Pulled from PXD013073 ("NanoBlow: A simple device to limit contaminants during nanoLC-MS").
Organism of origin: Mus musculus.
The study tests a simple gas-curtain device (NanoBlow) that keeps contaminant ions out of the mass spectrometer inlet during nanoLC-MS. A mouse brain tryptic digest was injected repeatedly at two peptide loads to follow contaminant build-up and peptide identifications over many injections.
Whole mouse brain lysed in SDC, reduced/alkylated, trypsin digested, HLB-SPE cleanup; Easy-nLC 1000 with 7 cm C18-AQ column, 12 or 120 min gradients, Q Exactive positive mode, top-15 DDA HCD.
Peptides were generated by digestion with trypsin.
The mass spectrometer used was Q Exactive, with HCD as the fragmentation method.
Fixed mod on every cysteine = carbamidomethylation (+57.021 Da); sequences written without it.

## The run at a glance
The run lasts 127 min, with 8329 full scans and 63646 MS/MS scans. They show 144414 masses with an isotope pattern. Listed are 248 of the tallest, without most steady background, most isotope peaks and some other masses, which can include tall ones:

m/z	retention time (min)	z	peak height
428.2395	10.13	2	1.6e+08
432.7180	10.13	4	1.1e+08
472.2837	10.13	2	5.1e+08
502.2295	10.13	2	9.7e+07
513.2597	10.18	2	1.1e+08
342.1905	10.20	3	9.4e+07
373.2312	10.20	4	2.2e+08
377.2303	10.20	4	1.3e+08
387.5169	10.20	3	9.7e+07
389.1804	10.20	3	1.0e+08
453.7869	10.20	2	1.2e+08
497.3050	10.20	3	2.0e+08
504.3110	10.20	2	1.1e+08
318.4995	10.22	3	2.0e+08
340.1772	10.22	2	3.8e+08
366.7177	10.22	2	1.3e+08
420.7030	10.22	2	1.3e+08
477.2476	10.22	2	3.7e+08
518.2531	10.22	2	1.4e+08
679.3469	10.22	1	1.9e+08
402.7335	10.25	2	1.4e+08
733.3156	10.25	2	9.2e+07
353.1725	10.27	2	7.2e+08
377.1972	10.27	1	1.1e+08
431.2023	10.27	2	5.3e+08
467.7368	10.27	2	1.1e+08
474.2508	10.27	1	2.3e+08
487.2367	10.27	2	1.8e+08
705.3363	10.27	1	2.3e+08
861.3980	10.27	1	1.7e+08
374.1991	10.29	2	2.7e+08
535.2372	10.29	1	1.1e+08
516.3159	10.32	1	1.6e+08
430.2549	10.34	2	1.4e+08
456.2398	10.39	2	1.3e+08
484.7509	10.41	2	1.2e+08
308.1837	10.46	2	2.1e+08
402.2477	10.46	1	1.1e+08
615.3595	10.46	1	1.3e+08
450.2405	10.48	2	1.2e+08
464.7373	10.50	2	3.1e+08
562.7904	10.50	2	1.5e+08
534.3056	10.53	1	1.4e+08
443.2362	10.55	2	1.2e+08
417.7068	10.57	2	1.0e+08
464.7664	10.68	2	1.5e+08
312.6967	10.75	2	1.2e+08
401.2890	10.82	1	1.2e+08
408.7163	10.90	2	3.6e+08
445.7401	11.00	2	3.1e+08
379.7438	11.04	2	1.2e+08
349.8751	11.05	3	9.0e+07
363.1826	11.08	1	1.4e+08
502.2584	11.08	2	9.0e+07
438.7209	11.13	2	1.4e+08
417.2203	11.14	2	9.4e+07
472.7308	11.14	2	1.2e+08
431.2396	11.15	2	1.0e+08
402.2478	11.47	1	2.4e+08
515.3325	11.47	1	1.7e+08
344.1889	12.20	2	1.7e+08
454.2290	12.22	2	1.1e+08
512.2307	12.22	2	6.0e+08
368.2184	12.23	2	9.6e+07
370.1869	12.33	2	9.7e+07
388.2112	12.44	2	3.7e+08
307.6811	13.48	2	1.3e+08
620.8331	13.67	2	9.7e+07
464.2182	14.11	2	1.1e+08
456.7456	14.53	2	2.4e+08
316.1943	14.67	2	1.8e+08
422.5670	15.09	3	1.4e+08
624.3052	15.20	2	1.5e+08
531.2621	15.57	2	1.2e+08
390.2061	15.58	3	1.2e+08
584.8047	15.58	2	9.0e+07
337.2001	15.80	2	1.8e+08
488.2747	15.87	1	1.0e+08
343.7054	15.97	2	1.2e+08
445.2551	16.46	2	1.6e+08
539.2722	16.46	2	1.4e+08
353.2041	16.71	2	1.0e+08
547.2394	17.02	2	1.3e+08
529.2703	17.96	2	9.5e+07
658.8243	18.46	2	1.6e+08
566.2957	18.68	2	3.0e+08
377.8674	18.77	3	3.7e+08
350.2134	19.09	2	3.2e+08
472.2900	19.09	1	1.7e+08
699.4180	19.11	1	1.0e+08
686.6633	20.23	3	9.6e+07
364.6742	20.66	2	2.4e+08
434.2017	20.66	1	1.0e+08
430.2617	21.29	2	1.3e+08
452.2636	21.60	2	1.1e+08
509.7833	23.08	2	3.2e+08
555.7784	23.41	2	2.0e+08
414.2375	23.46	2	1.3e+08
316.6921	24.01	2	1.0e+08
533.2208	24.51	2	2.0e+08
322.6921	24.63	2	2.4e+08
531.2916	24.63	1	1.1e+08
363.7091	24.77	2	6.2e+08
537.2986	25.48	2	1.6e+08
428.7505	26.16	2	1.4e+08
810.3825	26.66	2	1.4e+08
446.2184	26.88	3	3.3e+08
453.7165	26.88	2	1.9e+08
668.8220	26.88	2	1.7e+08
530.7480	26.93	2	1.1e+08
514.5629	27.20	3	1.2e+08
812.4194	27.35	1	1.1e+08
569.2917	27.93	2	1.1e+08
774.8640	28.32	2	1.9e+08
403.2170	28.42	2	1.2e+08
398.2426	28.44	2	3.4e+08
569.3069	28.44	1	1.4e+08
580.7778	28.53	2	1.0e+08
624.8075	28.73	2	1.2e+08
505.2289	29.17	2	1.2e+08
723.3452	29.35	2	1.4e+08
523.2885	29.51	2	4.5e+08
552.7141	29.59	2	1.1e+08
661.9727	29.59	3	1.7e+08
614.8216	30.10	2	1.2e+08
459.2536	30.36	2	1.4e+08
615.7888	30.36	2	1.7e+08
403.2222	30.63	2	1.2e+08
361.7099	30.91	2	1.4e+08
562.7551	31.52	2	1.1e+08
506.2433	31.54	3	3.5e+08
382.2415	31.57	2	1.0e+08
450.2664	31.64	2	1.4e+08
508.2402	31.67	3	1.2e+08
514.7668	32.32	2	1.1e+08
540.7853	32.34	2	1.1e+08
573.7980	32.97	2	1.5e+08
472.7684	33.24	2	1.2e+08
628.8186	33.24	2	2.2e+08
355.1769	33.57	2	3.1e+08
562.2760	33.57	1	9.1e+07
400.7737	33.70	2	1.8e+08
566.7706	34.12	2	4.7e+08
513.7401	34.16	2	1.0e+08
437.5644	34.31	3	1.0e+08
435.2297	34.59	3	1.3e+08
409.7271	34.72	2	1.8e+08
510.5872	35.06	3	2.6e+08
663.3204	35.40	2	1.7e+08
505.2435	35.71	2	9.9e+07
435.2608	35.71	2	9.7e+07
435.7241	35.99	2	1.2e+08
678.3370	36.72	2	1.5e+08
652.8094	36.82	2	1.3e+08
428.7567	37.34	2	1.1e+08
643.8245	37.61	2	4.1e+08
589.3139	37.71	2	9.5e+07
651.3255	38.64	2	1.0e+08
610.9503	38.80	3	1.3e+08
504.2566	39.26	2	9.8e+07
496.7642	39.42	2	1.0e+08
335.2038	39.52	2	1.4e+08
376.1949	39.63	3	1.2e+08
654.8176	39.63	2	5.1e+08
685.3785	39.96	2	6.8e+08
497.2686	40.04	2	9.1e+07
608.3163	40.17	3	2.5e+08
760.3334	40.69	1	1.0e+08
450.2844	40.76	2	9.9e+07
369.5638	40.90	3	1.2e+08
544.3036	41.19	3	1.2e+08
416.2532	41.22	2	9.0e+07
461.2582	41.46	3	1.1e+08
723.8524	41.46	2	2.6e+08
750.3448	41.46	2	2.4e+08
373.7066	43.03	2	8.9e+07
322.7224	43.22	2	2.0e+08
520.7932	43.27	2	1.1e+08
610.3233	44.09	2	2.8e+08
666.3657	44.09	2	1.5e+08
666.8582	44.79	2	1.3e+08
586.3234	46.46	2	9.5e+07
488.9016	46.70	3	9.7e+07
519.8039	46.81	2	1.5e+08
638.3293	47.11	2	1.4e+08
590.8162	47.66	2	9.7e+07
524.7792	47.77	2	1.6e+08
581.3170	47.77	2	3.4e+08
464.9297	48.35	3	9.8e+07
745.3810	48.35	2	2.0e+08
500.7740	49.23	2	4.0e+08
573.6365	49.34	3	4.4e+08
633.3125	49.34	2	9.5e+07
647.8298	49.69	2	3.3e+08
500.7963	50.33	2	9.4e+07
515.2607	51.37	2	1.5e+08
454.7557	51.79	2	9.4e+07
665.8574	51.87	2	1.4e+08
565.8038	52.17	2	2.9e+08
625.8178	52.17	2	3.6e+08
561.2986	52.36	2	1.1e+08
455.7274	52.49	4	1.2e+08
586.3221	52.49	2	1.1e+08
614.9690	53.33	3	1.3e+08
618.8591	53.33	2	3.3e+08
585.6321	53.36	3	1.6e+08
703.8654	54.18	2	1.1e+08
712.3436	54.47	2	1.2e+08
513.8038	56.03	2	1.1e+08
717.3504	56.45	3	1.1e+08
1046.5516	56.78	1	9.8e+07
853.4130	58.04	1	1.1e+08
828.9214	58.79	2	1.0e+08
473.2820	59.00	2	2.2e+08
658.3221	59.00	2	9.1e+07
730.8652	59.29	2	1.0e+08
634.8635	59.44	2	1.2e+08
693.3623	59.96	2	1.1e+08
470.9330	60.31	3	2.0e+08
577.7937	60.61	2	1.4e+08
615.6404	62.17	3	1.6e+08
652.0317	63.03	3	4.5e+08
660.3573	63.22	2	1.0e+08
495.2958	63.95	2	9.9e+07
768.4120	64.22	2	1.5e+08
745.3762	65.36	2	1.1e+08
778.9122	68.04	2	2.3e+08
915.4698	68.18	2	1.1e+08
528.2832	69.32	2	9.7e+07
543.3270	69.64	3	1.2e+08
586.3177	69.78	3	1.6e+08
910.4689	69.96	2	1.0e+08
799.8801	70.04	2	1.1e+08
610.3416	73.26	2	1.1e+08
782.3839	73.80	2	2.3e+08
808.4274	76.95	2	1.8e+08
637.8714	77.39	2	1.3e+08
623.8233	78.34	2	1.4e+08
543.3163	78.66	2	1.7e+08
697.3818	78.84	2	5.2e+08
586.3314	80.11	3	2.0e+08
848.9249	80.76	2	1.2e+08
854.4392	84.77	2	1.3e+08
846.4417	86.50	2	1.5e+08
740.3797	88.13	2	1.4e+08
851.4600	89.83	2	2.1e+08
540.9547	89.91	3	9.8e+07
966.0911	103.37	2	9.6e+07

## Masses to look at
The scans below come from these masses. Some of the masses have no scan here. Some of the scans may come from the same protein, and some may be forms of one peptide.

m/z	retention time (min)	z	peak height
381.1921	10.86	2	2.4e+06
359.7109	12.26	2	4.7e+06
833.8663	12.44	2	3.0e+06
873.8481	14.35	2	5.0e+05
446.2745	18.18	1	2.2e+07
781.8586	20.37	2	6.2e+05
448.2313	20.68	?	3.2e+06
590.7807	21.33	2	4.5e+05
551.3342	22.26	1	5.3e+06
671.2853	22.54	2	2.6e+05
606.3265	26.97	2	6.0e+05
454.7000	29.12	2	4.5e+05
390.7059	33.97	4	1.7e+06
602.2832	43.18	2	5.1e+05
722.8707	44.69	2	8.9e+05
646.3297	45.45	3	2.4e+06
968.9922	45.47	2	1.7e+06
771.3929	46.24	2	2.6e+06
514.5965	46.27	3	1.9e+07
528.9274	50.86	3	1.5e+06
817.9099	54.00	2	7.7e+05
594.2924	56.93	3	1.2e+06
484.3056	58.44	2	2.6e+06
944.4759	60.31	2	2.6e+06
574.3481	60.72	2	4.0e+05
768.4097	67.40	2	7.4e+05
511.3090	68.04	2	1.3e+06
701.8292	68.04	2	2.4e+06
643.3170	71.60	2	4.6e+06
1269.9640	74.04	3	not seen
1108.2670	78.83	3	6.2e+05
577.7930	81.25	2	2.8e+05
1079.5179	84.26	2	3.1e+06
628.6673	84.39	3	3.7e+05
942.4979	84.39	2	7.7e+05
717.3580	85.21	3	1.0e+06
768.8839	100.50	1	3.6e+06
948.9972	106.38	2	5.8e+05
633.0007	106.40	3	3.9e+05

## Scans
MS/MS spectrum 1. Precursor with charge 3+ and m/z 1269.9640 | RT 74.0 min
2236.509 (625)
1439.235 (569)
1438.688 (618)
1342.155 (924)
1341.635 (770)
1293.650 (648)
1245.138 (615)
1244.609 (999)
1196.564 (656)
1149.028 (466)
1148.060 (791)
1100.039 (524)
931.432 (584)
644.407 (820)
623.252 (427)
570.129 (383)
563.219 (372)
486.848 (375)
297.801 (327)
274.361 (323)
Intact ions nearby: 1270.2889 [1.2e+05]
Peak annotations:
1244.609,y23^2+
1341.635,y25^2+ +PP
1438.688,y27^2+ +PP
931.432,b9
Ranking: {"ALDEVTSSQPPPPPPPPPPTQEAQETTPSLDEELSK picked at isotope +1": "25%", "ALDEVTSSQPPPPPPPPPPTQEAQ(deam)ETTPSLDEELSK": "15%", "ALDEVTSSQPPPPPPPPPPTQ(deam)EAQETTPSLDEELSK": "10%"}

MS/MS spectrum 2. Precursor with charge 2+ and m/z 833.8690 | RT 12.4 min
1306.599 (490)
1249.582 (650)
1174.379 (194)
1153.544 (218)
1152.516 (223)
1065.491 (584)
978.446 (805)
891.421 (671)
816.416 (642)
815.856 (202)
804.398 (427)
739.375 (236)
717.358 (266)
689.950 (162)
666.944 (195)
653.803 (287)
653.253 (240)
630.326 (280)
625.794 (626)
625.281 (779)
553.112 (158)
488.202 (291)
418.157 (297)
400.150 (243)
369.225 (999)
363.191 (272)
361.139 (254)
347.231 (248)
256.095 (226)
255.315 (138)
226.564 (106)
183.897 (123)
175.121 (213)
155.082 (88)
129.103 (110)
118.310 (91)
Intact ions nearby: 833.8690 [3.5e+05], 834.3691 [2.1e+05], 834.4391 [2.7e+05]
Peak annotations:
175.121,y1 +R
369.225,y3 +PP
630.326,y6 +SSS
717.358,y7 +S
804.398,y8 +S
891.421,y9 +S
978.446,y10 +S
1065.491,y11 +S
1152.516,y12 +S
1249.582,y13 +P
625.281,y13^2+
1306.599,y14 +G
653.803,y14^2+
361.139,b4
418.157,b5 +G
256.095,b3-18
400.150,b5-18
155.082,int(GP)
Ranking: {"ASDSGPSSSSSSSSSPPR": "99%"}

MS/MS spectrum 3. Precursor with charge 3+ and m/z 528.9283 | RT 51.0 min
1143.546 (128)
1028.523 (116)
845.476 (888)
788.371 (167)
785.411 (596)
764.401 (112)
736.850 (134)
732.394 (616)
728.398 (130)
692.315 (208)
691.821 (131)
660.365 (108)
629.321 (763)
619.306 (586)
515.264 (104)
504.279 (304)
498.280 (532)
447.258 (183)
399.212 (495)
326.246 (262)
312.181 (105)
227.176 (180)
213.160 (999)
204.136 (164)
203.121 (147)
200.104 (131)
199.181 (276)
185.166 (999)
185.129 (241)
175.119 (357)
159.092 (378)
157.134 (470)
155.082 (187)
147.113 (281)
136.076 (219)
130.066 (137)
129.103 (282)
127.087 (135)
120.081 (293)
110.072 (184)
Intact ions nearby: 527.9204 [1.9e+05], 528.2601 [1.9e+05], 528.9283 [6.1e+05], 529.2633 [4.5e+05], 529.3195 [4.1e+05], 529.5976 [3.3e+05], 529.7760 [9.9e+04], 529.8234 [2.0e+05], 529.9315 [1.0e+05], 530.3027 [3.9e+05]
Peak annotations:
175.119,y1 +R
312.181,y2 +H
399.212,y3 +S
498.280,y4 +V
629.321,y5 +M
728.398,y6 +V
785.411,y7 +G
1028.523,y9 +GW
129.103,a1
110.072,Imm-H
159.092,Imm-W
Ranking: {"(carb)-LAQSNGWGVMVSHR": "45%"}

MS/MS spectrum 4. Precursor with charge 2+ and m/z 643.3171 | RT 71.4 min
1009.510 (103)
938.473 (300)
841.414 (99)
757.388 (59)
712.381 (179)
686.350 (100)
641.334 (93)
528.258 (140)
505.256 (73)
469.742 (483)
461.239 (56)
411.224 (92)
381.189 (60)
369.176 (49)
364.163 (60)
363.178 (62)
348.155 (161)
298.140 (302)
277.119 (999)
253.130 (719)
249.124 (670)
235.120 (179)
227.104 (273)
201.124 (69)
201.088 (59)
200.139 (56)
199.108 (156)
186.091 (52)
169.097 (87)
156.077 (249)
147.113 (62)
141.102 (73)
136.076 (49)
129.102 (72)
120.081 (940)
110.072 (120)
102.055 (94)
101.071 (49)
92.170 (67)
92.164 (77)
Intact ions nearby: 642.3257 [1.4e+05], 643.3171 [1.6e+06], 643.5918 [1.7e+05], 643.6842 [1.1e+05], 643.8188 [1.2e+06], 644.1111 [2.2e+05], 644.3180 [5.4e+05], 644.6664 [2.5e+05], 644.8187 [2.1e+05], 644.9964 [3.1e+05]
Peak annotations:
156.077,y1 +H
253.130,y2 +P
381.189,y3 +Q
528.258,y4 +F
641.334,y5 +L
712.381,y6 +A
841.414,y7 +E
938.473,y8 +P
469.742,y8^2+
1009.510,y9 +A
505.256,y9^2+
277.119,b2 +FE
348.155,b3 +A
235.120,y2-18
363.178,y3-18
364.163,y3-17
249.124,a2
141.102,int(AP-28)
169.097,int(AP)
199.108,int(PE-28)
201.088,int(EA)
227.104,int(PE)
298.140,int(EAP)
369.176,int(APEA)
411.224,int(PEAL)
461.239,int(EALF)
686.350,int(PEALFQ)
101.071,Imm-Q
102.055,Imm-E
110.072,Imm-H
120.081,Imm-F
Ranking: {"FEAPEALFQPH": "99%"}

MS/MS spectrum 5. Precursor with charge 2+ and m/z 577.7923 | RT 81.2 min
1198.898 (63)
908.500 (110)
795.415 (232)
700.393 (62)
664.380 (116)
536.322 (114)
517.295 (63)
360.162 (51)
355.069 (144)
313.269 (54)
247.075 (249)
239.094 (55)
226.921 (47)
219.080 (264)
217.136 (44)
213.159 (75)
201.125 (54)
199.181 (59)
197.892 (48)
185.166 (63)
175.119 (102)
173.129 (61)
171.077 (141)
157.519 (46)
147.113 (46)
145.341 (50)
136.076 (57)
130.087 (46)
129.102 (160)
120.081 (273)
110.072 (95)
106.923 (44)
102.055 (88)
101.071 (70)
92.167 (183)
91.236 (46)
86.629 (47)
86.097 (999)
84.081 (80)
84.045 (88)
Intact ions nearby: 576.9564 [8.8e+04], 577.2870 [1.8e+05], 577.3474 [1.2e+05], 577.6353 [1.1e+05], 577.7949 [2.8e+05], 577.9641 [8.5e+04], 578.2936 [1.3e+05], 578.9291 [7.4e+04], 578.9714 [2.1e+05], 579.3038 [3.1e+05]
Peak annotations:
175.119,y1 +R
536.322,y4 +FIT
664.380,y5 +Q
795.415,y6 +M
908.500,y7 +I
247.075,b2 +DM
360.162,b3 +I
219.080,a2
84.045,Imm-Q-17
86.097,Imm-L/I
101.071,Imm-Q
120.081,Imm-F
Ranking: {"DMIMQFITR": "99%"}

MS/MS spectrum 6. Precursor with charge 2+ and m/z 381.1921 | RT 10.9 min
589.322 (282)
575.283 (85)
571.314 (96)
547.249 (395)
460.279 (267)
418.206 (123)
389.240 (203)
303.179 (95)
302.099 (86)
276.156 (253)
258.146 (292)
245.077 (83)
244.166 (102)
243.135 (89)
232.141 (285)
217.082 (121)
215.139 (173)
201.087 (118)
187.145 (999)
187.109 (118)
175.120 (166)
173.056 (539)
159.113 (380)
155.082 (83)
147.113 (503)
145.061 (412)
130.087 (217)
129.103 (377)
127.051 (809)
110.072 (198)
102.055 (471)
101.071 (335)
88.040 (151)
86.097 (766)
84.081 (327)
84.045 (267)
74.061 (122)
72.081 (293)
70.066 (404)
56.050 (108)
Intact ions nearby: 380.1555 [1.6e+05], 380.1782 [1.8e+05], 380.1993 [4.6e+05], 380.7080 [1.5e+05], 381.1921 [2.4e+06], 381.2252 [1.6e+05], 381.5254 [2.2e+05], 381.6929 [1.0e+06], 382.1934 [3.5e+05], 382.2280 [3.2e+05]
Peak annotations:
147.113,y1 +K
276.156,y2 +E
389.240,y3 +L
460.279,y4 +A
589.322,y5 +E
173.056,b2 +GD
302.099,b3 +E
129.103,y1-18
130.087,y1-17
258.146,y2-18
571.314,y5-18
145.061,a2
84.045,Imm-E-18
84.081,Imm-K-17
86.097,Imm-L/I
88.040,Imm-D
102.055,Imm-E
Ranking: {"GDEALEK": "50%", "GDEAIEK": "50%"}
These differ only by I and L, which have the same mass.

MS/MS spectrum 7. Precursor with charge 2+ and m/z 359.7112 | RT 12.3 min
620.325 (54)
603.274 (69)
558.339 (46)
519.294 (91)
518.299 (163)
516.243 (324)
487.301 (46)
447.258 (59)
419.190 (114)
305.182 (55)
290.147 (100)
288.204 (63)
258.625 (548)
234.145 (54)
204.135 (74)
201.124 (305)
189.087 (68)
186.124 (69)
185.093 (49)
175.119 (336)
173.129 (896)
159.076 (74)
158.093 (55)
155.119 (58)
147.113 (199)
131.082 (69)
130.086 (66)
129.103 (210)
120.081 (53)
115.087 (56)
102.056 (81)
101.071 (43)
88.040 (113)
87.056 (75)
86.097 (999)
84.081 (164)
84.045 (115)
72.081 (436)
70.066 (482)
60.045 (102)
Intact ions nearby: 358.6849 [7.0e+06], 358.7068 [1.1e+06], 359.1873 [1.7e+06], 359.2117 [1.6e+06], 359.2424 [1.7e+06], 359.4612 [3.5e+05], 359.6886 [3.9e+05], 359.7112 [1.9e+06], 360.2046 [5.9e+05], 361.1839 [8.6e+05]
Peak annotations:
147.113,y1 +K
204.135,y2 +G
305.182,y3 +T
447.258,y5 +AA
518.299,y6 +A
201.124,b2 +SL
129.103,y1-18
130.086,y1-17
186.124,y2-18
60.045,a1
173.129,a2
131.082,int(TG-28)
159.076,int(TG)
84.081,Imm-K-17
86.097,Imm-L/I
Ranking: {"SLAAATGK": "99%"}

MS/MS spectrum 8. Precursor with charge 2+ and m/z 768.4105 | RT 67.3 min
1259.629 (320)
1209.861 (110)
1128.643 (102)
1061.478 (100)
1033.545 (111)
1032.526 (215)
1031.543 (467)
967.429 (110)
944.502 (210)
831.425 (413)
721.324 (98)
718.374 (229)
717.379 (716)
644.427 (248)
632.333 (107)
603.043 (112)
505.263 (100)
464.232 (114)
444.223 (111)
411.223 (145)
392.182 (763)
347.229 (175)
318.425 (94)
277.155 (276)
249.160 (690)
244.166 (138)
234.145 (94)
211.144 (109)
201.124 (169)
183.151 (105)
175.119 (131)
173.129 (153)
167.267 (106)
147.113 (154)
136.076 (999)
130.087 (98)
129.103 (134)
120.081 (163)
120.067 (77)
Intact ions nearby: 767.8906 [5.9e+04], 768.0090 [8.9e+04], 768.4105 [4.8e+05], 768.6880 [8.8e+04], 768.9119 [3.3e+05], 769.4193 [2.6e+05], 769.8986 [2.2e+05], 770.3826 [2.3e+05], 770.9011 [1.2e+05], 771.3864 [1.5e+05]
Peak annotations:
147.113,y1 +K
347.229,y3 +VT
717.379,y7
831.425,y8 +N
944.502,y9 +L
1031.543,y10 +S
1259.629,y12 +DL
277.155,b2 +YL
392.182,b3 +D
505.263,b4 +L
129.103,y1-18
130.087,y1-17
249.160,a2
173.129,int(LS-28)
201.124,int(LS)
136.076,Imm-Y
Ranking: {"YLDLSLNPSGEVTK": "99%"}

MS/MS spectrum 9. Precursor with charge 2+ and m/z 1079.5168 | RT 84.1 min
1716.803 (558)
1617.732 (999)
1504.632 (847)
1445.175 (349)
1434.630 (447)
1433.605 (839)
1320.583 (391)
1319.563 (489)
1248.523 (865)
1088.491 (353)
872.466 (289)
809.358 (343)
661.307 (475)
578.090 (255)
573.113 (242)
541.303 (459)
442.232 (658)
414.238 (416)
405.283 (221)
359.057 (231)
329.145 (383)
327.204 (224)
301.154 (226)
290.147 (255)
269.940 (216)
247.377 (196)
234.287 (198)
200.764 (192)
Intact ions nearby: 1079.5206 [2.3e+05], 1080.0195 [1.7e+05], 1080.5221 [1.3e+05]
Peak annotations:
290.147,y2 +DR
661.307,y5 +GQW
1088.491,y9
1248.523,y10 +C
1319.563,y11 +A
1433.605,y12 +N
1504.632,y13 +A
1617.732,y14 +L
809.358,y14^2+
1716.803,y15 +V
329.145,b4
442.232,b5 +I
541.303,b6 +V
414.238,a5
327.204,int(VGGI)
Ranking: {"DVGGIVLANACGPCIGQWDR": "99%"}

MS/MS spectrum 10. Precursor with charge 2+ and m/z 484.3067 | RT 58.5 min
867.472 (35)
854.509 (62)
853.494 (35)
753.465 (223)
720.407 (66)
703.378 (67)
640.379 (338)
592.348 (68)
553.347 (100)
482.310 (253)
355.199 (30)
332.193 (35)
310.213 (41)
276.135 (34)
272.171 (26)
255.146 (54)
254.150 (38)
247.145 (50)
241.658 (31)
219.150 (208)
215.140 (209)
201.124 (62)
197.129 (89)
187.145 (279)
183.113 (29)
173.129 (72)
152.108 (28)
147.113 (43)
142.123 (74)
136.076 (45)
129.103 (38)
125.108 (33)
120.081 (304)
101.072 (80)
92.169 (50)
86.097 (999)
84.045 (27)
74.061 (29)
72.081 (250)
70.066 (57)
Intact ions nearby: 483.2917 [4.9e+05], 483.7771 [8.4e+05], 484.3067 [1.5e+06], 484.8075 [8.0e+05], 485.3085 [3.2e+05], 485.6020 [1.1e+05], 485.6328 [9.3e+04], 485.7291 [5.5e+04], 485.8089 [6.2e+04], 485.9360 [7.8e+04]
Peak annotations:
272.171,y2 +PR
482.310,y4 +PL
241.658,y4^2+
553.347,y5 +A
640.379,y6 +S
753.465,y7 +I
854.509,y8 +T
215.140,b2 +LT
255.146,y2-17
197.129,b2-18
310.213,b3-18
187.145,a2
173.129,int(IS-28)
183.113,int(IS-18)
201.124,int(IS)
70.066,Imm-P
74.061,Imm-T
86.097,Imm-L/I
Ranking: {"LTISAPLPR": "99%"}

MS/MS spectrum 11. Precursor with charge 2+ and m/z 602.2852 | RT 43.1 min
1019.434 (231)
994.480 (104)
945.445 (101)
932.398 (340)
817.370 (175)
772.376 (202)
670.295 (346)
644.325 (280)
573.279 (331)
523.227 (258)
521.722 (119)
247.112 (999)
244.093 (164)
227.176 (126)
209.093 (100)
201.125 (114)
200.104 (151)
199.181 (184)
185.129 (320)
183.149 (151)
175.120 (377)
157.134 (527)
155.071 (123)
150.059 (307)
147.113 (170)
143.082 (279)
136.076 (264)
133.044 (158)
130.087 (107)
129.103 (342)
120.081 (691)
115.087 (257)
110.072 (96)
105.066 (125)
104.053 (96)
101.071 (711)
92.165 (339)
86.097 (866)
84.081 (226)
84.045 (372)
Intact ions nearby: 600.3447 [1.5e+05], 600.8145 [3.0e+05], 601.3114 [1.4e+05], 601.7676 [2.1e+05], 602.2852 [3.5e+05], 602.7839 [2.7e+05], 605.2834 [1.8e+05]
Peak annotations:
175.120,y1 +R
573.279,y4 +PWD
644.325,y5 +A
772.376,y6 +Q
932.398,y7 +C
1019.434,y8 +S
185.129,b2 +AL
157.134,a2
84.045,Imm-Q-17
86.097,Imm-L/I
101.071,Imm-Q
133.044,Imm-C(cam)
Ranking: {"ALSCQAPWDR": "99%"}

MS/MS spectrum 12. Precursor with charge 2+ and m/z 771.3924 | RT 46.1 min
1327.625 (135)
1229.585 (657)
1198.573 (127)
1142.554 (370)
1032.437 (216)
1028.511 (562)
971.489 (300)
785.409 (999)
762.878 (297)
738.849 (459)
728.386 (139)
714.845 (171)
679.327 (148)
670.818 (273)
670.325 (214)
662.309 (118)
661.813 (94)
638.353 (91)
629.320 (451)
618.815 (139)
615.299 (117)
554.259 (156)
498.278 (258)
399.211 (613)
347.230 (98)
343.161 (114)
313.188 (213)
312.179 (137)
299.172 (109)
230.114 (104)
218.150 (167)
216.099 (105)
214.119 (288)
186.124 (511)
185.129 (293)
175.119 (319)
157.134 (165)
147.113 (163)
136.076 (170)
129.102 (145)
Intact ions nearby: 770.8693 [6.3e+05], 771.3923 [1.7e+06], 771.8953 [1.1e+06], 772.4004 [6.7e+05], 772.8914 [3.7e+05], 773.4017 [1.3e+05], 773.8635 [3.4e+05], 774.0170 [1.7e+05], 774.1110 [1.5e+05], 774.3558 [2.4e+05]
Peak annotations:
175.119,y1 +R
312.179,y2 +H
399.211,y3 +S
498.278,y4 +V
629.320,y5 +M
728.386,y6 +V
785.409,y7 +G
971.489,y8 +W
1028.511,y9 +G
1142.554,y10 +N
1229.585,y11 +S
615.299,y11^2+
679.327,y12^2+ +Q
714.845,y13^2+ +A
185.129,b2 +LA
313.188,b3 +Q
670.325,y12-18^2+
670.818,y12-17^2+
554.259,b6-17
157.134,a2
762.878,p-17^2+
216.099,int(QS)
Ranking: {"LAQSNGWGVMVSHR": "99%"}

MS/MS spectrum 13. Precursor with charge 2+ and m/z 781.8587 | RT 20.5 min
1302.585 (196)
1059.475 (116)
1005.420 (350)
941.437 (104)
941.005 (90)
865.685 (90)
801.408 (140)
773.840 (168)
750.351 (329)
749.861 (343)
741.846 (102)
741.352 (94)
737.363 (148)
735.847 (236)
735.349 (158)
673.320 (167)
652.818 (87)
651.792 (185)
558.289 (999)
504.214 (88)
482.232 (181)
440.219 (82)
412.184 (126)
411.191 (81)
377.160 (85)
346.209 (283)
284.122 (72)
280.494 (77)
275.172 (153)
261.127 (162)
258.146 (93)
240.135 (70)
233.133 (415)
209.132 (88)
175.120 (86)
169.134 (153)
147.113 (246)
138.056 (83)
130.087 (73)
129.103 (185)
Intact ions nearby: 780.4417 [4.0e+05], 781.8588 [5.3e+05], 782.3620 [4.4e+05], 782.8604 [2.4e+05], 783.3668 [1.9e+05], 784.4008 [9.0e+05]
Peak annotations:
147.113,y1 +K
275.172,y2 +Q
346.209,y3 +A
558.289,y5 +PD
673.320,y6 +D
801.408,y7 +K
1302.585,y12
651.792,y12^2+
261.127,b2 +M(ox)L
504.214,b5 +GGE
1005.420,b9
129.103,y1-18
130.087,y1-17
258.146,y2-17
233.133,a2
284.122,int(PDA)
412.184,int(PDAQ)
Ranking: {"M(ox)LGGEEEKDPDAQK": "99%"}

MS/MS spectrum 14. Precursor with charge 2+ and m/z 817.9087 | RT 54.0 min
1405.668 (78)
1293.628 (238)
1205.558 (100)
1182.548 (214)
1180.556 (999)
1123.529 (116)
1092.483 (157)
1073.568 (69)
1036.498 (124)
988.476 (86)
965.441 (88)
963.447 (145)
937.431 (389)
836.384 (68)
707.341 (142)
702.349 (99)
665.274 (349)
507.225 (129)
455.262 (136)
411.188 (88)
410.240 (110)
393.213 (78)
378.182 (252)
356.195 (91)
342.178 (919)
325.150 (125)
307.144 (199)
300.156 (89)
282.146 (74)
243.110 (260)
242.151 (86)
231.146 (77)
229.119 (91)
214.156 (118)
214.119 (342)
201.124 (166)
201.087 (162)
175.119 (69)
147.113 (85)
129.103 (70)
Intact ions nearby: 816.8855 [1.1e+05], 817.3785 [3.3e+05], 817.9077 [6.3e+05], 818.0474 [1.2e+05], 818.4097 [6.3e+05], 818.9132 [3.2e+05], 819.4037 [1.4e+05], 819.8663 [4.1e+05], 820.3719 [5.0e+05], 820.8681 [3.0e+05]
Peak annotations:
147.113,y1 +K
307.144,y2 +C
378.182,y3 +A
507.225,y4 +Q(deam)
707.341,y6 +SL
836.384,y7 +E
937.431,y8 +T
1036.498,y9 +V
1123.529,y10 +S
1180.556,y11 +G
1293.628,y12 +I
214.119,b2 +VN
342.178,b3 +Q
455.262,b4 +I
129.103,y1-18
702.349,y13-18^2+
325.150,b3-17
201.087,int(Q(deam)A)
201.124,int(VT)
214.156,int(QI-28)
242.151,int(QI)
243.110,int(NQ)
356.195,int(NQI)
Ranking: {"VNQIGSVTESLQ(deam)ACK": "65%", "VNQIGSVTESIQ(deam)ACK": "35%"}
These differ only by I and L, which have the same mass.

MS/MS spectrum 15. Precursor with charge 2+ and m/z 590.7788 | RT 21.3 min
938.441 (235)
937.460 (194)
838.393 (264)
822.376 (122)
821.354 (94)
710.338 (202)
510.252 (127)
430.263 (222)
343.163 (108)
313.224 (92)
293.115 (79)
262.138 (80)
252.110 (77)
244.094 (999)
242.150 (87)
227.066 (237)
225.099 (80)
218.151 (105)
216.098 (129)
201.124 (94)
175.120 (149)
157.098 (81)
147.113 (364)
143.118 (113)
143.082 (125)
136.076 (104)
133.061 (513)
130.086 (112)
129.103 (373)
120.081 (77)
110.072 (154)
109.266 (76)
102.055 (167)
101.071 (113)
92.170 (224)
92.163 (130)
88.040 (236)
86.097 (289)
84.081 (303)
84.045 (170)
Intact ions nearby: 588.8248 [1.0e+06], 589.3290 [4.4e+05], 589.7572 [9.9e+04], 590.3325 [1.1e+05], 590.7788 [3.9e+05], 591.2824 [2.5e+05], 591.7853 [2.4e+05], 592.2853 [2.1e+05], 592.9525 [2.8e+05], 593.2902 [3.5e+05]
Peak annotations:
147.113,y1 +K
218.151,y2 +A
510.252,y4 +YE
710.338,y6 +AE
838.393,y7 +Q
937.460,y8 +V
244.094,b2 +DQ
343.163,b3 +V
129.103,y1-18
130.086,y1-17
201.124,y2-17
821.354,y7-17
227.066,b2-17
88.040,a1
216.098,a2
293.115,int(EY)
84.045,Imm-E-18
84.081,Imm-K-17
101.071,Imm-Q
102.055,Imm-E
136.076,Imm-Y
Ranking: {"DQVQAEYEAK": "99%"}

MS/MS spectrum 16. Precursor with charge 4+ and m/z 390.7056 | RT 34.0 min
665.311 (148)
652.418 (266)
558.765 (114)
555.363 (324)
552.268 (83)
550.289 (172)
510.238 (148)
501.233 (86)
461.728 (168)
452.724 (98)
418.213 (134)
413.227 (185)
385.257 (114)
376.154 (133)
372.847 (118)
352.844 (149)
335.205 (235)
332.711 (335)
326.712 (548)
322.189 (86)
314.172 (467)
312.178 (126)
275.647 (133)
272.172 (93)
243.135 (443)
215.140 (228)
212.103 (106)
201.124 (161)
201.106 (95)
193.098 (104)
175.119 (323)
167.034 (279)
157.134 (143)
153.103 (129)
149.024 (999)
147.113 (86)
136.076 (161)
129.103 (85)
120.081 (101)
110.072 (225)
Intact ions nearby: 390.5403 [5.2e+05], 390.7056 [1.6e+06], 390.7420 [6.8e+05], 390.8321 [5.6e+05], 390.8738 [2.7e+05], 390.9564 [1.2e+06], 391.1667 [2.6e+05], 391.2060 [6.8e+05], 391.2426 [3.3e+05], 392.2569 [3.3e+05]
Peak annotations:
175.119,y1 +R
312.178,y2 +H
413.227,y3 +T
550.289,y4 +H
275.647,y4^2+
665.311,y5 +D
418.213,y7^2+ +GL
461.728,y8^2+ +S
243.135,b2 +LE
314.172,b3 +A
452.724,y8-18^2+
510.238,y9-17^2+
558.765,y10-17^2+
215.140,a2
110.072,Imm-H
Ranking: {"LEAIPNSGLDHTHR": "99%"}

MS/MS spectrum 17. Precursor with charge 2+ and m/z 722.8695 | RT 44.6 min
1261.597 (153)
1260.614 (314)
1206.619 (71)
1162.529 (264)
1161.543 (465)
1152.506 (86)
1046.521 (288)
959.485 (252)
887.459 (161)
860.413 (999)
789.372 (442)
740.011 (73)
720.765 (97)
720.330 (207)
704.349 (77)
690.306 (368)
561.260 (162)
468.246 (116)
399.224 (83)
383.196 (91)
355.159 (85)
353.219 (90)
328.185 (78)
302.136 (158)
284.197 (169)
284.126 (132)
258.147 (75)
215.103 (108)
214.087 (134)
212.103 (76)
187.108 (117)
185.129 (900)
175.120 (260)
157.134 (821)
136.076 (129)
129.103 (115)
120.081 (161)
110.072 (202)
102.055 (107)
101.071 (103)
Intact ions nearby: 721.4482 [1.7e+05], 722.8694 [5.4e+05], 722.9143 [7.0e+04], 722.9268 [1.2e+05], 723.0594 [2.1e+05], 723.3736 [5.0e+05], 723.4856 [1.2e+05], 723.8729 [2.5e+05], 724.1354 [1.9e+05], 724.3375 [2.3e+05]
Peak annotations:
175.120,y1 +R
561.260,y4 +EQE
690.306,y5 +E
789.372,y6 +V
860.413,y7 +A
959.485,y8 +V
1046.521,y9 +S
1161.543,y10 +D
1260.614,y11 +V
185.129,b2 +AI
284.197,b3 +V
399.224,b4 +D
468.246,b5-18
157.134,a2
187.108,int(SV)
215.103,int(VD)
258.147,int(SVA)
284.126,int(VDS-18)
302.136,int(VDS)
328.185,int(IVD)
101.071,Imm-Q
102.055,Imm-E
Ranking: {"AIVDSVAVEEQER": "99%"}

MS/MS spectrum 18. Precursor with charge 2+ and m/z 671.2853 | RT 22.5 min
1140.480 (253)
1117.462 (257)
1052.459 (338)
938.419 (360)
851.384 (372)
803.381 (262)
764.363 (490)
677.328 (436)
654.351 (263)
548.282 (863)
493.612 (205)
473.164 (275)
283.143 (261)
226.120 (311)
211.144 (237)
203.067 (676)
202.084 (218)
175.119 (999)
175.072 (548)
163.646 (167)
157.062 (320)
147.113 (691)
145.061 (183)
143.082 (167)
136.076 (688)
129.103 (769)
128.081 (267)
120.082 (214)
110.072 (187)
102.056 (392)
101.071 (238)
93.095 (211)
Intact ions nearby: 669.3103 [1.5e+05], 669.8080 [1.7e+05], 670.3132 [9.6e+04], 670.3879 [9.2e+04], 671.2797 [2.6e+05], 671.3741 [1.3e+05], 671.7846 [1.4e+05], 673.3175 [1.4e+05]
Peak annotations:
175.119,y1 +R
548.282,y4 +PFE
677.328,y5 +E
764.363,y6 +S
851.384,y7 +S
938.419,y8 +S
1052.459,y10 +GG
203.067,b2 +SD
473.164,b6-18
175.072,a2
145.061,int(SG)
202.084,int(SGG)
102.056,Imm-E
120.082,Imm-F
Ranking: {"SDSGGSSSEPFER": "99%"}

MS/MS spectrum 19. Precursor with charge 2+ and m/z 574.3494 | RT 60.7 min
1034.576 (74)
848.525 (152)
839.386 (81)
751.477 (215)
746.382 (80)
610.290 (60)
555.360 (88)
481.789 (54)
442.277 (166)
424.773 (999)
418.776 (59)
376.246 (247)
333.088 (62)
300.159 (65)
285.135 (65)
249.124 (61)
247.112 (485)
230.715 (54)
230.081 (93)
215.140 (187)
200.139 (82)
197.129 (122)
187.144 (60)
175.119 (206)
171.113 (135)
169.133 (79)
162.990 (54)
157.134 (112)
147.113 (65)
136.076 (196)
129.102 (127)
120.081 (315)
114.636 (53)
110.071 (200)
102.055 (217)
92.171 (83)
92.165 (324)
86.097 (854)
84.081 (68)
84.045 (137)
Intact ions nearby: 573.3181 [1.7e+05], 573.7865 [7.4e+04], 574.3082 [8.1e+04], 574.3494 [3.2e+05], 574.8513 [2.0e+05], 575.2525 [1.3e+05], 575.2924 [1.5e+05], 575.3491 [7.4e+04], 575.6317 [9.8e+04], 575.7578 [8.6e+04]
Peak annotations:
175.119,y1 +R
442.277,y4 +PVA
555.360,y5 +L
751.477,y7 +PV
376.246,y7^2+
848.525,y8 +P
424.773,y8^2+
171.113,b2 +LG
300.159,b3 +E
169.133,int(PV-28)
197.129,int(PV)
84.045,Imm-E-18
86.097,Imm-L/I
102.055,Imm-E
Ranking: {"LGEPPVLPVAR": "99%"}

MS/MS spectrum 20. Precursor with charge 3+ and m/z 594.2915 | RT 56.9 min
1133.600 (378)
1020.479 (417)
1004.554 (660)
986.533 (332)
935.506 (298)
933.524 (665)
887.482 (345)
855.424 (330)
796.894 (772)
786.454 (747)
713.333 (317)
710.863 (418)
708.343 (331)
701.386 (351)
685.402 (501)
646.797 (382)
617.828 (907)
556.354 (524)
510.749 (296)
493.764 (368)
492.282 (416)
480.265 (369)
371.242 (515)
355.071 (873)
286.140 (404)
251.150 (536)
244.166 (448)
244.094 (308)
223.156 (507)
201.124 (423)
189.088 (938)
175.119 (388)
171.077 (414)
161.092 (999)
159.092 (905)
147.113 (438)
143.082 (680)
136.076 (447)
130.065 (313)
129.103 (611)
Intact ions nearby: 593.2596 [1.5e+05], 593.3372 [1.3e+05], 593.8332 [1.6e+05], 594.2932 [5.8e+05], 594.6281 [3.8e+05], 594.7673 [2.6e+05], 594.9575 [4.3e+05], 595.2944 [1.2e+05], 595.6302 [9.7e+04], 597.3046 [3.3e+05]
Peak annotations:
175.119,y1 +R
371.242,y3 +PV
556.354,y5 +GK
685.402,y6 +E
786.454,y7 +T
933.524,y8 +F
1004.554,y9 +A
1133.600,y10 +E
617.828,y11^2+ +T
710.863,y12^2+ +W
796.894,y14^2+ +GD
189.088,b2 +ST
171.077,b2-18
161.092,a2
159.092,Imm-W
Ranking: {"STGDWTEAFTEGKPVR": "99%"}

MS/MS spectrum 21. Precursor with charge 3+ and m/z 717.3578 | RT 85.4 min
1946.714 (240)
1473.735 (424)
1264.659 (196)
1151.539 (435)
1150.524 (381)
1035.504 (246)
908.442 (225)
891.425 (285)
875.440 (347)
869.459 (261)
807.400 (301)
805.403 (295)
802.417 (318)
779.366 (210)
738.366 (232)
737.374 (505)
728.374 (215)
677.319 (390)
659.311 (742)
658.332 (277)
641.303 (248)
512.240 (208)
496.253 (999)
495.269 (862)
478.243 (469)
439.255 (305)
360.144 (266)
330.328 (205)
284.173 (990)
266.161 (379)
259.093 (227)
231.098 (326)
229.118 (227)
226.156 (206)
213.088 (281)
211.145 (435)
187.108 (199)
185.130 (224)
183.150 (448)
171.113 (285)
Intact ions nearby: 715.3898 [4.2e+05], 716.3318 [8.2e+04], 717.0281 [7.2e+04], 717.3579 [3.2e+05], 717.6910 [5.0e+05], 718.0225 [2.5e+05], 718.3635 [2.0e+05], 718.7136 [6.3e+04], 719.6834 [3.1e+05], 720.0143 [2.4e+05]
Peak annotations:
284.173,y2 +HK
495.269,y4 +PN
658.332,y5 +Y
805.403,y6 +F
1035.504,y8 +Q(deam)T
1150.524,y9 +D
1473.735,y12 +PLI
737.374,y12^2+
875.440,y14^2+ +EF
171.113,b2 +LG
677.319,b6
266.161,y2-18
478.243,y4-17
641.303,y5-17
728.374,y12-18^2+
512.240,b5-18
659.311,b6-18
183.150,int(PL-28)
211.145,int(PL)
213.088,int(TE-18)
229.118,int(ID)
231.098,int(TE)
259.093,int(EE)
360.144,int(TEE)
439.255,int(PLID)
Ranking: {"LGTEEFPLIDQ(deam)TFYPNHK": "95%"}

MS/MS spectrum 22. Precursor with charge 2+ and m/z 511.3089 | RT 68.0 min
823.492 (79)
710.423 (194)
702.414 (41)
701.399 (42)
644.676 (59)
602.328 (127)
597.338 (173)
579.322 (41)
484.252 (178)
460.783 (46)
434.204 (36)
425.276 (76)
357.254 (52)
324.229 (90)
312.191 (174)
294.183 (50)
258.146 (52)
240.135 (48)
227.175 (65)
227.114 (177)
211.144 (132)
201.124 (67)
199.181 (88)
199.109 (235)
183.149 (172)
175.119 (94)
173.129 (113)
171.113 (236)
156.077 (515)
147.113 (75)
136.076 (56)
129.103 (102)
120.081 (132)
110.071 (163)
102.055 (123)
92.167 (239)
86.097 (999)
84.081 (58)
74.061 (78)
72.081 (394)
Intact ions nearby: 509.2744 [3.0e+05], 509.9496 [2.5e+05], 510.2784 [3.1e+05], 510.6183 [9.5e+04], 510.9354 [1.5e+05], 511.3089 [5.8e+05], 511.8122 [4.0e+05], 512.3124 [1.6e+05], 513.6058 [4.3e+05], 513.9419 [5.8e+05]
Peak annotations:
156.077,y1 +H
227.114,y2 +A
484.252,y5 +GSL
597.338,y6 +L
710.423,y7 +L
460.783,y9^2+ +PI
199.109,b2 +TP
312.191,b3 +I
425.276,b4 +L
579.322,y6-18
294.183,b3-18
74.061,a1
171.113,a2
173.129,int(SL-28)
183.149,int(PI-28)
199.181,int(IL-28)
201.124,int(SL)
211.144,int(PI)
227.175,int(IL)
240.135,int(LGS-18)
258.146,int(LGS)
324.229,int(PIL)
86.097,Imm-L/I
110.071,Imm-H
Ranking: {"TPILLGSLAH": "99%"}

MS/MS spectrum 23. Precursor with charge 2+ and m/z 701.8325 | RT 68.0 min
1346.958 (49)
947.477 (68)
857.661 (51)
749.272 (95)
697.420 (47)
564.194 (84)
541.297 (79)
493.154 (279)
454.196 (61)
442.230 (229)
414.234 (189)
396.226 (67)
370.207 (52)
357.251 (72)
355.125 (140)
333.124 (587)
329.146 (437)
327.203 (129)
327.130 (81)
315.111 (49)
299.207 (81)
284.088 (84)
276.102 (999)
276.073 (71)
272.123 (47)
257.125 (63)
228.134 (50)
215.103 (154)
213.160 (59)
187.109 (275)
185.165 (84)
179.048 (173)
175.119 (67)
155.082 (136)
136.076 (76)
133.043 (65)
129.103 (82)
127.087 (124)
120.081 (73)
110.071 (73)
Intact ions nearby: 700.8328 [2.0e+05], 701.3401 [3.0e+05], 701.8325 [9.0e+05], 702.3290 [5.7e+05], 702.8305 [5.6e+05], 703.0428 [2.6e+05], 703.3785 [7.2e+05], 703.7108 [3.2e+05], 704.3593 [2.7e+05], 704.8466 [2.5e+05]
Relative to scan 9, this peptide measures about 755.37 Da lighter. The peaks in common include that scan's b4, b5 and b6. Shifted by that mass: that scan's y9 to 333.124 (y3 here), y10 to 493.154 (y4 here), y11 to 564.194 (y5 here), y13 to 749.272 (y7 here).
Peak annotations:
179.048,y1 +C
276.102,y2 +P
333.124,y3 +G
493.154,y4 +C
564.194,y5 +A
749.272,y7 +AN
215.103,b2 +DV
272.123,b3 +G
329.146,b4 +G
442.230,b5 +I
541.297,b6 +V
315.111,y3-18
187.109,a2
414.234,a5
127.087,int(GP-28)
155.082,int(GP)
185.165,int(IV-28)
213.160,int(IV)
228.134,int(GGI)
257.125,int(ANA)
327.203,int(VGGI)
370.207,int(LANA)
133.043,Imm-C(cam)
Ranking: {"DVGGIVLANACGPC": "99%"}

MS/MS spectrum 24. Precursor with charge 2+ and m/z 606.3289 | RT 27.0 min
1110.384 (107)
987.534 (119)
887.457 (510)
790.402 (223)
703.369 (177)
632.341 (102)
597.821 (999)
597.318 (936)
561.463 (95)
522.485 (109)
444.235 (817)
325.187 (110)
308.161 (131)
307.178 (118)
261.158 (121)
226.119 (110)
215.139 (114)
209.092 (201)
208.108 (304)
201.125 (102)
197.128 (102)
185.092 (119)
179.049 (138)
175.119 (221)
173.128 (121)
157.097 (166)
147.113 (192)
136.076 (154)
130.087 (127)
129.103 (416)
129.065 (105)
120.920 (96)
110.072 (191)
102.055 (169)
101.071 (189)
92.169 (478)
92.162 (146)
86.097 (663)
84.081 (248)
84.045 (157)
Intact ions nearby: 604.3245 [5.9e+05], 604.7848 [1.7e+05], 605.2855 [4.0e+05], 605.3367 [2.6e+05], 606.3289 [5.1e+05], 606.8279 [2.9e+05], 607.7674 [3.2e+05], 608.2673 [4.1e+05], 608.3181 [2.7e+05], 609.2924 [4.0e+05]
Peak annotations:
175.119,y1 +R
632.341,y5
703.369,y6 +A
790.402,y7 +S
887.457,y8 +P
444.235,y8^2+
226.119,b2 +QP
325.187,b3 +V
208.108,b2-18
209.092,b2-17
307.178,b3-18
308.161,b3-17
101.071,a1
597.318,p-18^2+
597.821,p-17^2+
157.097,int(PS-28)
173.128,int(TV-28)
185.092,int(PS)
197.128,int(PV)
201.125,int(TV)
84.045,Imm-E-18
102.055,Imm-E
Ranking: {"QPVPSAQETVR": "99%"}

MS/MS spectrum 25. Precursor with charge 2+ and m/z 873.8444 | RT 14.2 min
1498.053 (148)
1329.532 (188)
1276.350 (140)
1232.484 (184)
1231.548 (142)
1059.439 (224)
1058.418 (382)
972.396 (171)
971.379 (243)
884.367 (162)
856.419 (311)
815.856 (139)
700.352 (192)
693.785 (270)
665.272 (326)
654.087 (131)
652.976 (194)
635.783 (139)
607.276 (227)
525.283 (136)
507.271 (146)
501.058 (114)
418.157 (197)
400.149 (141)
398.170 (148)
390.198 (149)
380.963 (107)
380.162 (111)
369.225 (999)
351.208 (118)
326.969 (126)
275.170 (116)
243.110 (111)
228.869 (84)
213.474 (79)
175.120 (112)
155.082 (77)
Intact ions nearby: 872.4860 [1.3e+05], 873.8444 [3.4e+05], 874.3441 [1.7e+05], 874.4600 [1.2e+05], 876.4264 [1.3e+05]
Relative to scan 2, this peptide measures about 79.95 Da heavier. Recurring here: scan 2's b5, y1 and y3. Shifted by that mass: scan 2's y8 to 884.367, y9 to 971.379, y10 to 1058.418, y12 to 1232.484, y13 to 1329.532.
Peak annotations:
175.120,y1 +R
369.225,y3 +PP
884.367,y8
971.379,y9 +S
1058.418,y10 +S
1232.484,y12 +SS
1329.532,y13 +P
665.272,y13^2+
693.785,y14^2+ +G
418.157,b5
525.283,y5-98
1231.548,y13-98
400.149,b5-18
155.082,int(GP)
Ranking: {"ASDSGPSSSSSSSSS(ph)PPR": "80%", "ASDSGPSSSSSSSS(ph)SPPR": "5%"}
These differ only in where the modification sits.

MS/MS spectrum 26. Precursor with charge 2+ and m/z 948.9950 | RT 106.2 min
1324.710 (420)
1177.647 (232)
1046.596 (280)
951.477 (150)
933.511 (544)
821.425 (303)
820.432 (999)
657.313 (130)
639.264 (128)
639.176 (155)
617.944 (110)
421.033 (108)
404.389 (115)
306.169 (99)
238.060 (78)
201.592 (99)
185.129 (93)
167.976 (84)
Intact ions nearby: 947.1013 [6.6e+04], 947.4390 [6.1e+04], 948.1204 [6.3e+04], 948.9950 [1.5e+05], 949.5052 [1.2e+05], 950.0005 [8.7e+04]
Peak annotations:
820.432,y8
933.511,y9 +L
1046.596,y10 +I
1177.647,y11 +M
1324.710,y12 +F
185.129,b2 +LA
Ranking: {"LAMQEFMILPVGASSFR": "90%"}

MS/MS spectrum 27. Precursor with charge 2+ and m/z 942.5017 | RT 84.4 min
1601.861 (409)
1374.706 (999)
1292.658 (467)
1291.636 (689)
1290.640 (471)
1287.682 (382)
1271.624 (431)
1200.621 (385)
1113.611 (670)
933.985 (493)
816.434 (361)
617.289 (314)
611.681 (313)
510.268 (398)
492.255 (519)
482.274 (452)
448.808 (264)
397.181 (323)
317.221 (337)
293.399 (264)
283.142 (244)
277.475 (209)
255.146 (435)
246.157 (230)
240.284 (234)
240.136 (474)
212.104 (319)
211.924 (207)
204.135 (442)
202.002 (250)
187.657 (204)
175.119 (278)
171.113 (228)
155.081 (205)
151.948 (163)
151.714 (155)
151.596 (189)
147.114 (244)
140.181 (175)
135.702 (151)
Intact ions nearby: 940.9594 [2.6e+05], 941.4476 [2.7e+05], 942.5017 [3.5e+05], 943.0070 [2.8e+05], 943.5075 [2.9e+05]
Peak annotations:
147.114,y1 +K
204.135,y2 +G
317.221,y3 +L
1113.611,y10
1287.682,y12 +SS
1374.706,y13 +S
1601.861,y16 +GGL
155.081,b2 +GP
212.104,b3 +G
283.142,b4 +A
397.181,b6 +GG
510.268,b7 +L
492.255,b7-18
1292.658,b15-18
255.146,a4
482.274,a7
933.985,p-17^2+
171.113,int(GL)
Ranking: {"GPGAGGLSSSPSEILQELGK": "99%"}

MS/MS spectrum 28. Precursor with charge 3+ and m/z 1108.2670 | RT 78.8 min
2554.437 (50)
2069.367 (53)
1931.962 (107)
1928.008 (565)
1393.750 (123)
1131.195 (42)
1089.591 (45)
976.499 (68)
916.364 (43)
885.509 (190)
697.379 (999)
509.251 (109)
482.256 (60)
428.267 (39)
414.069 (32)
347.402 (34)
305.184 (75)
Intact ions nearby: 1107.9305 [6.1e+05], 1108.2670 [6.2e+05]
Peak annotations:
1928.008,y16
1393.750,b13
697.379,b13^2+
Ranking: {"GLPPRPPSSHNRPPPPQSLEGLRQLHYHR picked at isotope +2": "50%", "FLNGFLAGAVVGAAGAGLTALQFFRRPDAESAK": "15%"}
More than one peptide fits the precursor and some of the fragments.

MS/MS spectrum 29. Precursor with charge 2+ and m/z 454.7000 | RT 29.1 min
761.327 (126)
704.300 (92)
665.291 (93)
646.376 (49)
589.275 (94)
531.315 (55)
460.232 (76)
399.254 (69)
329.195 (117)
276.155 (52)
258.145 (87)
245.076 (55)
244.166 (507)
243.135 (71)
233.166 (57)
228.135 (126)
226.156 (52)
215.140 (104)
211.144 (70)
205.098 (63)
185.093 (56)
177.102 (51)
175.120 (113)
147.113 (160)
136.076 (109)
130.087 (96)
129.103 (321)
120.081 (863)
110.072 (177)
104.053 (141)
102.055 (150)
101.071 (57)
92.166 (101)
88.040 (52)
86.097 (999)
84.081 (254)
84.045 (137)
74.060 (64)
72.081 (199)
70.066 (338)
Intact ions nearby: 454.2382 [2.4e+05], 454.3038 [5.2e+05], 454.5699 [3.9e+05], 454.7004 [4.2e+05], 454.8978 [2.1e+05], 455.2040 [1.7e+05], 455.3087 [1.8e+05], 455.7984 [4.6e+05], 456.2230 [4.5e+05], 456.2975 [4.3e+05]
Peak annotations:
175.120,y1 +R
329.195,y3 +PG
460.232,y4 +M
589.275,y5 +E
704.300,y6 +D
761.327,y7 +G
205.098,b2 +FG
177.102,a2
70.066,Imm-P
84.045,Imm-E-18
88.040,Imm-D
102.055,Imm-E
104.053,Imm-M
120.081,Imm-F
Ranking: {"FGDEMPGR": "99%"}

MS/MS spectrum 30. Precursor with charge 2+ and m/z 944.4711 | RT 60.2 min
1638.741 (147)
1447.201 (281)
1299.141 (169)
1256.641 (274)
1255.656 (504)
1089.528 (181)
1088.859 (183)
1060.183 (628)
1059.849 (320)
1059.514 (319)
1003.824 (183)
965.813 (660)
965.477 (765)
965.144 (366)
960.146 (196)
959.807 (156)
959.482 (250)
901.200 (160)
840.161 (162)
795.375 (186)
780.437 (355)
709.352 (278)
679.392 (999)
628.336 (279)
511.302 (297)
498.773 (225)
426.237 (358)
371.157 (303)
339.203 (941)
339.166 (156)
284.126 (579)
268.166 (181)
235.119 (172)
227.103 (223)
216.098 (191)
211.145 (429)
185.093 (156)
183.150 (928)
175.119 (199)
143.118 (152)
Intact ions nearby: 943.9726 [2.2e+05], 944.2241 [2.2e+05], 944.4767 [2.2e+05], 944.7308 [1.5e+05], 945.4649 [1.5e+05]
Peak annotations: none
Ranking: no peptide assigned

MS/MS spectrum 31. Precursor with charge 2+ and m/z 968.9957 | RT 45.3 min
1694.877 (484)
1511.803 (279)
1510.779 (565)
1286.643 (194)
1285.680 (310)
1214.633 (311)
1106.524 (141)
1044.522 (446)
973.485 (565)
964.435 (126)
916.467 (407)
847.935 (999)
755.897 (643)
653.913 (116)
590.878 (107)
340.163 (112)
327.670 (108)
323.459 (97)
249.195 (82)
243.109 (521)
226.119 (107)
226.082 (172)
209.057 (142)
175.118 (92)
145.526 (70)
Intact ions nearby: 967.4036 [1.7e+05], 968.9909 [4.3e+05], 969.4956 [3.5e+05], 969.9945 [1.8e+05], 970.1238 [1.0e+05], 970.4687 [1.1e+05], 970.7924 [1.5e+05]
Peak annotations:
175.118,y1 +R
916.467,y10
973.485,y11 +G
1044.522,y12 +A
1214.633,y14 +GL
1285.680,y15 +A
1510.779,y17 +PQ
755.897,y17^2+
1694.877,y19 +PS
847.935,y19^2+
243.109,b2 +NQ
340.163,b3 +P
226.082,b2-17
226.119,int(QP)
Ranking: {"NQPSPQAGLAGPGPAGYGAAR": "90%"}

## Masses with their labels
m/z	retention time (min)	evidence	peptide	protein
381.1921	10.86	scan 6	GDEALEK (I or L uncertain)	Actr3 (or a close relative)
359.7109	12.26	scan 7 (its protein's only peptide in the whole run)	SLAAATGK	Sst (rests on one peptide)
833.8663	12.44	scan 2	ASDSGPSSSSSSSSSPPR	Dbn1
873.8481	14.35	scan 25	ASDSGPSSSSSSSSS(ph)PPR (site uncertain)	Dbn1
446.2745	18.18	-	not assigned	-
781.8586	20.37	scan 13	M(ox)LGGEEEKDPDAQK	Cplx2
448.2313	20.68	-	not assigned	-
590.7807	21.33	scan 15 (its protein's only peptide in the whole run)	DQVQAEYEAK	Snx30 (rests on one peptide)
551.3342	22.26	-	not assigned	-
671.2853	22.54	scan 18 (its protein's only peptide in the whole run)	SDSGGSSSEPFER	Prrc2a (rests on one peptide)
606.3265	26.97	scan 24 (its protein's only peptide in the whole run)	QPVPSAQETVR	Cpt1c (rests on one peptide)
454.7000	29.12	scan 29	FGDEMPGR	Cacna1a
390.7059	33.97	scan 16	LEAIPNSGLDHTHR	Slc44a1
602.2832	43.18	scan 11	ALSCQAPWDR	Lrrc7
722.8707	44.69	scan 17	AIVDSVAVEEQER	Efr3b
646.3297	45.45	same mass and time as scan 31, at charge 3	NQPSPQAGLAGPGPAGYGAAR	Synj1
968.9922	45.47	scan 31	NQPSPQAGLAGPGPAGYGAAR	Synj1
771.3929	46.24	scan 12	LAQSNGWGVMVSHR	Eno1 (or a close relative)
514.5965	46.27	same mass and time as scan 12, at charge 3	LAQSNGWGVMVSHR	Eno1 (or a close relative)
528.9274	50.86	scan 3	(carb)-LAQSNGWGVMVSHR (only a guess)	Eno1 (or a close relative), if the peptide is right
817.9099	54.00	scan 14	VNQIGSVTESLQ(deam)ACK (I or L uncertain)	Eno1 (or a close relative)
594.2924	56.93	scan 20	STGDWTEAFTEGKPVR	Rtn3
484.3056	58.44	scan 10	LTISAPLPR	Dnm3
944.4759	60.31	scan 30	not assigned	-
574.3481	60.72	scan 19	LGEPPVLPVAR	Elfn2
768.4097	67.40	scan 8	YLDLSLNPSGEVTK	Alcam
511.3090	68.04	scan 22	TPILLGSLAH	Hibadh
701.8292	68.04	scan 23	DVGGIVLANACGPC	Aco2
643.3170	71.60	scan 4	FEAPEALFQPH	Actr2
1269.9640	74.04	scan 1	ALDEVTSSQPPPPPPPPPPTQEAQETTPSLDEELSK picked at isotope +1 (only a guess)	Dbn1, if the peptide is right
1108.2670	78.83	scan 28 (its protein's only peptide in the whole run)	GLPPRPPSSHNRPPPPQSLEGLRQLHYHR picked at isotope +2 (uncertain)	Frmd4a, if the peptide is right (rests on one peptide)
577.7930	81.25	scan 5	DMIMQFITR	Dnm3
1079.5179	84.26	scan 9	DVGGIVLANACGPCIGQWDR	Aco2
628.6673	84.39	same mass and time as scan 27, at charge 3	GPGAGGLSSSPSEILQELGK	Gls
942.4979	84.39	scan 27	GPGAGGLSSSPSEILQELGK	Gls
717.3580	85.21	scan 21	LGTEEFPLIDQ(deam)TFYPNHK	Syn1
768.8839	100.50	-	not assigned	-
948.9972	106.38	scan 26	LAMQEFMILPVGASSFR	Eno1
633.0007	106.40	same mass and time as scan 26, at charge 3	LAMQEFMILPVGASSFR	Eno1

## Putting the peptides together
- Scans 5 and 10: 2 peptides of Dynamin-3 (Dnm3, Q8BZ98). These scans cover residues 158-166 and 774-782 of its 863 residues.
- Scans 9 and 23: 2 peptides of Aconitate hydratase, mitochondrial (Aco2, Q99KI0). These scans cover residues 438-457 of its 780 residues.
- Scans 12, 14 and 26: 3 peptides of Alpha-enolase (Eno1, P17182). These scans cover residues 163-179 and 344-372 of its 434 residues. 2 of the peptides could also come from a close relative. Scan 3 may belong here too.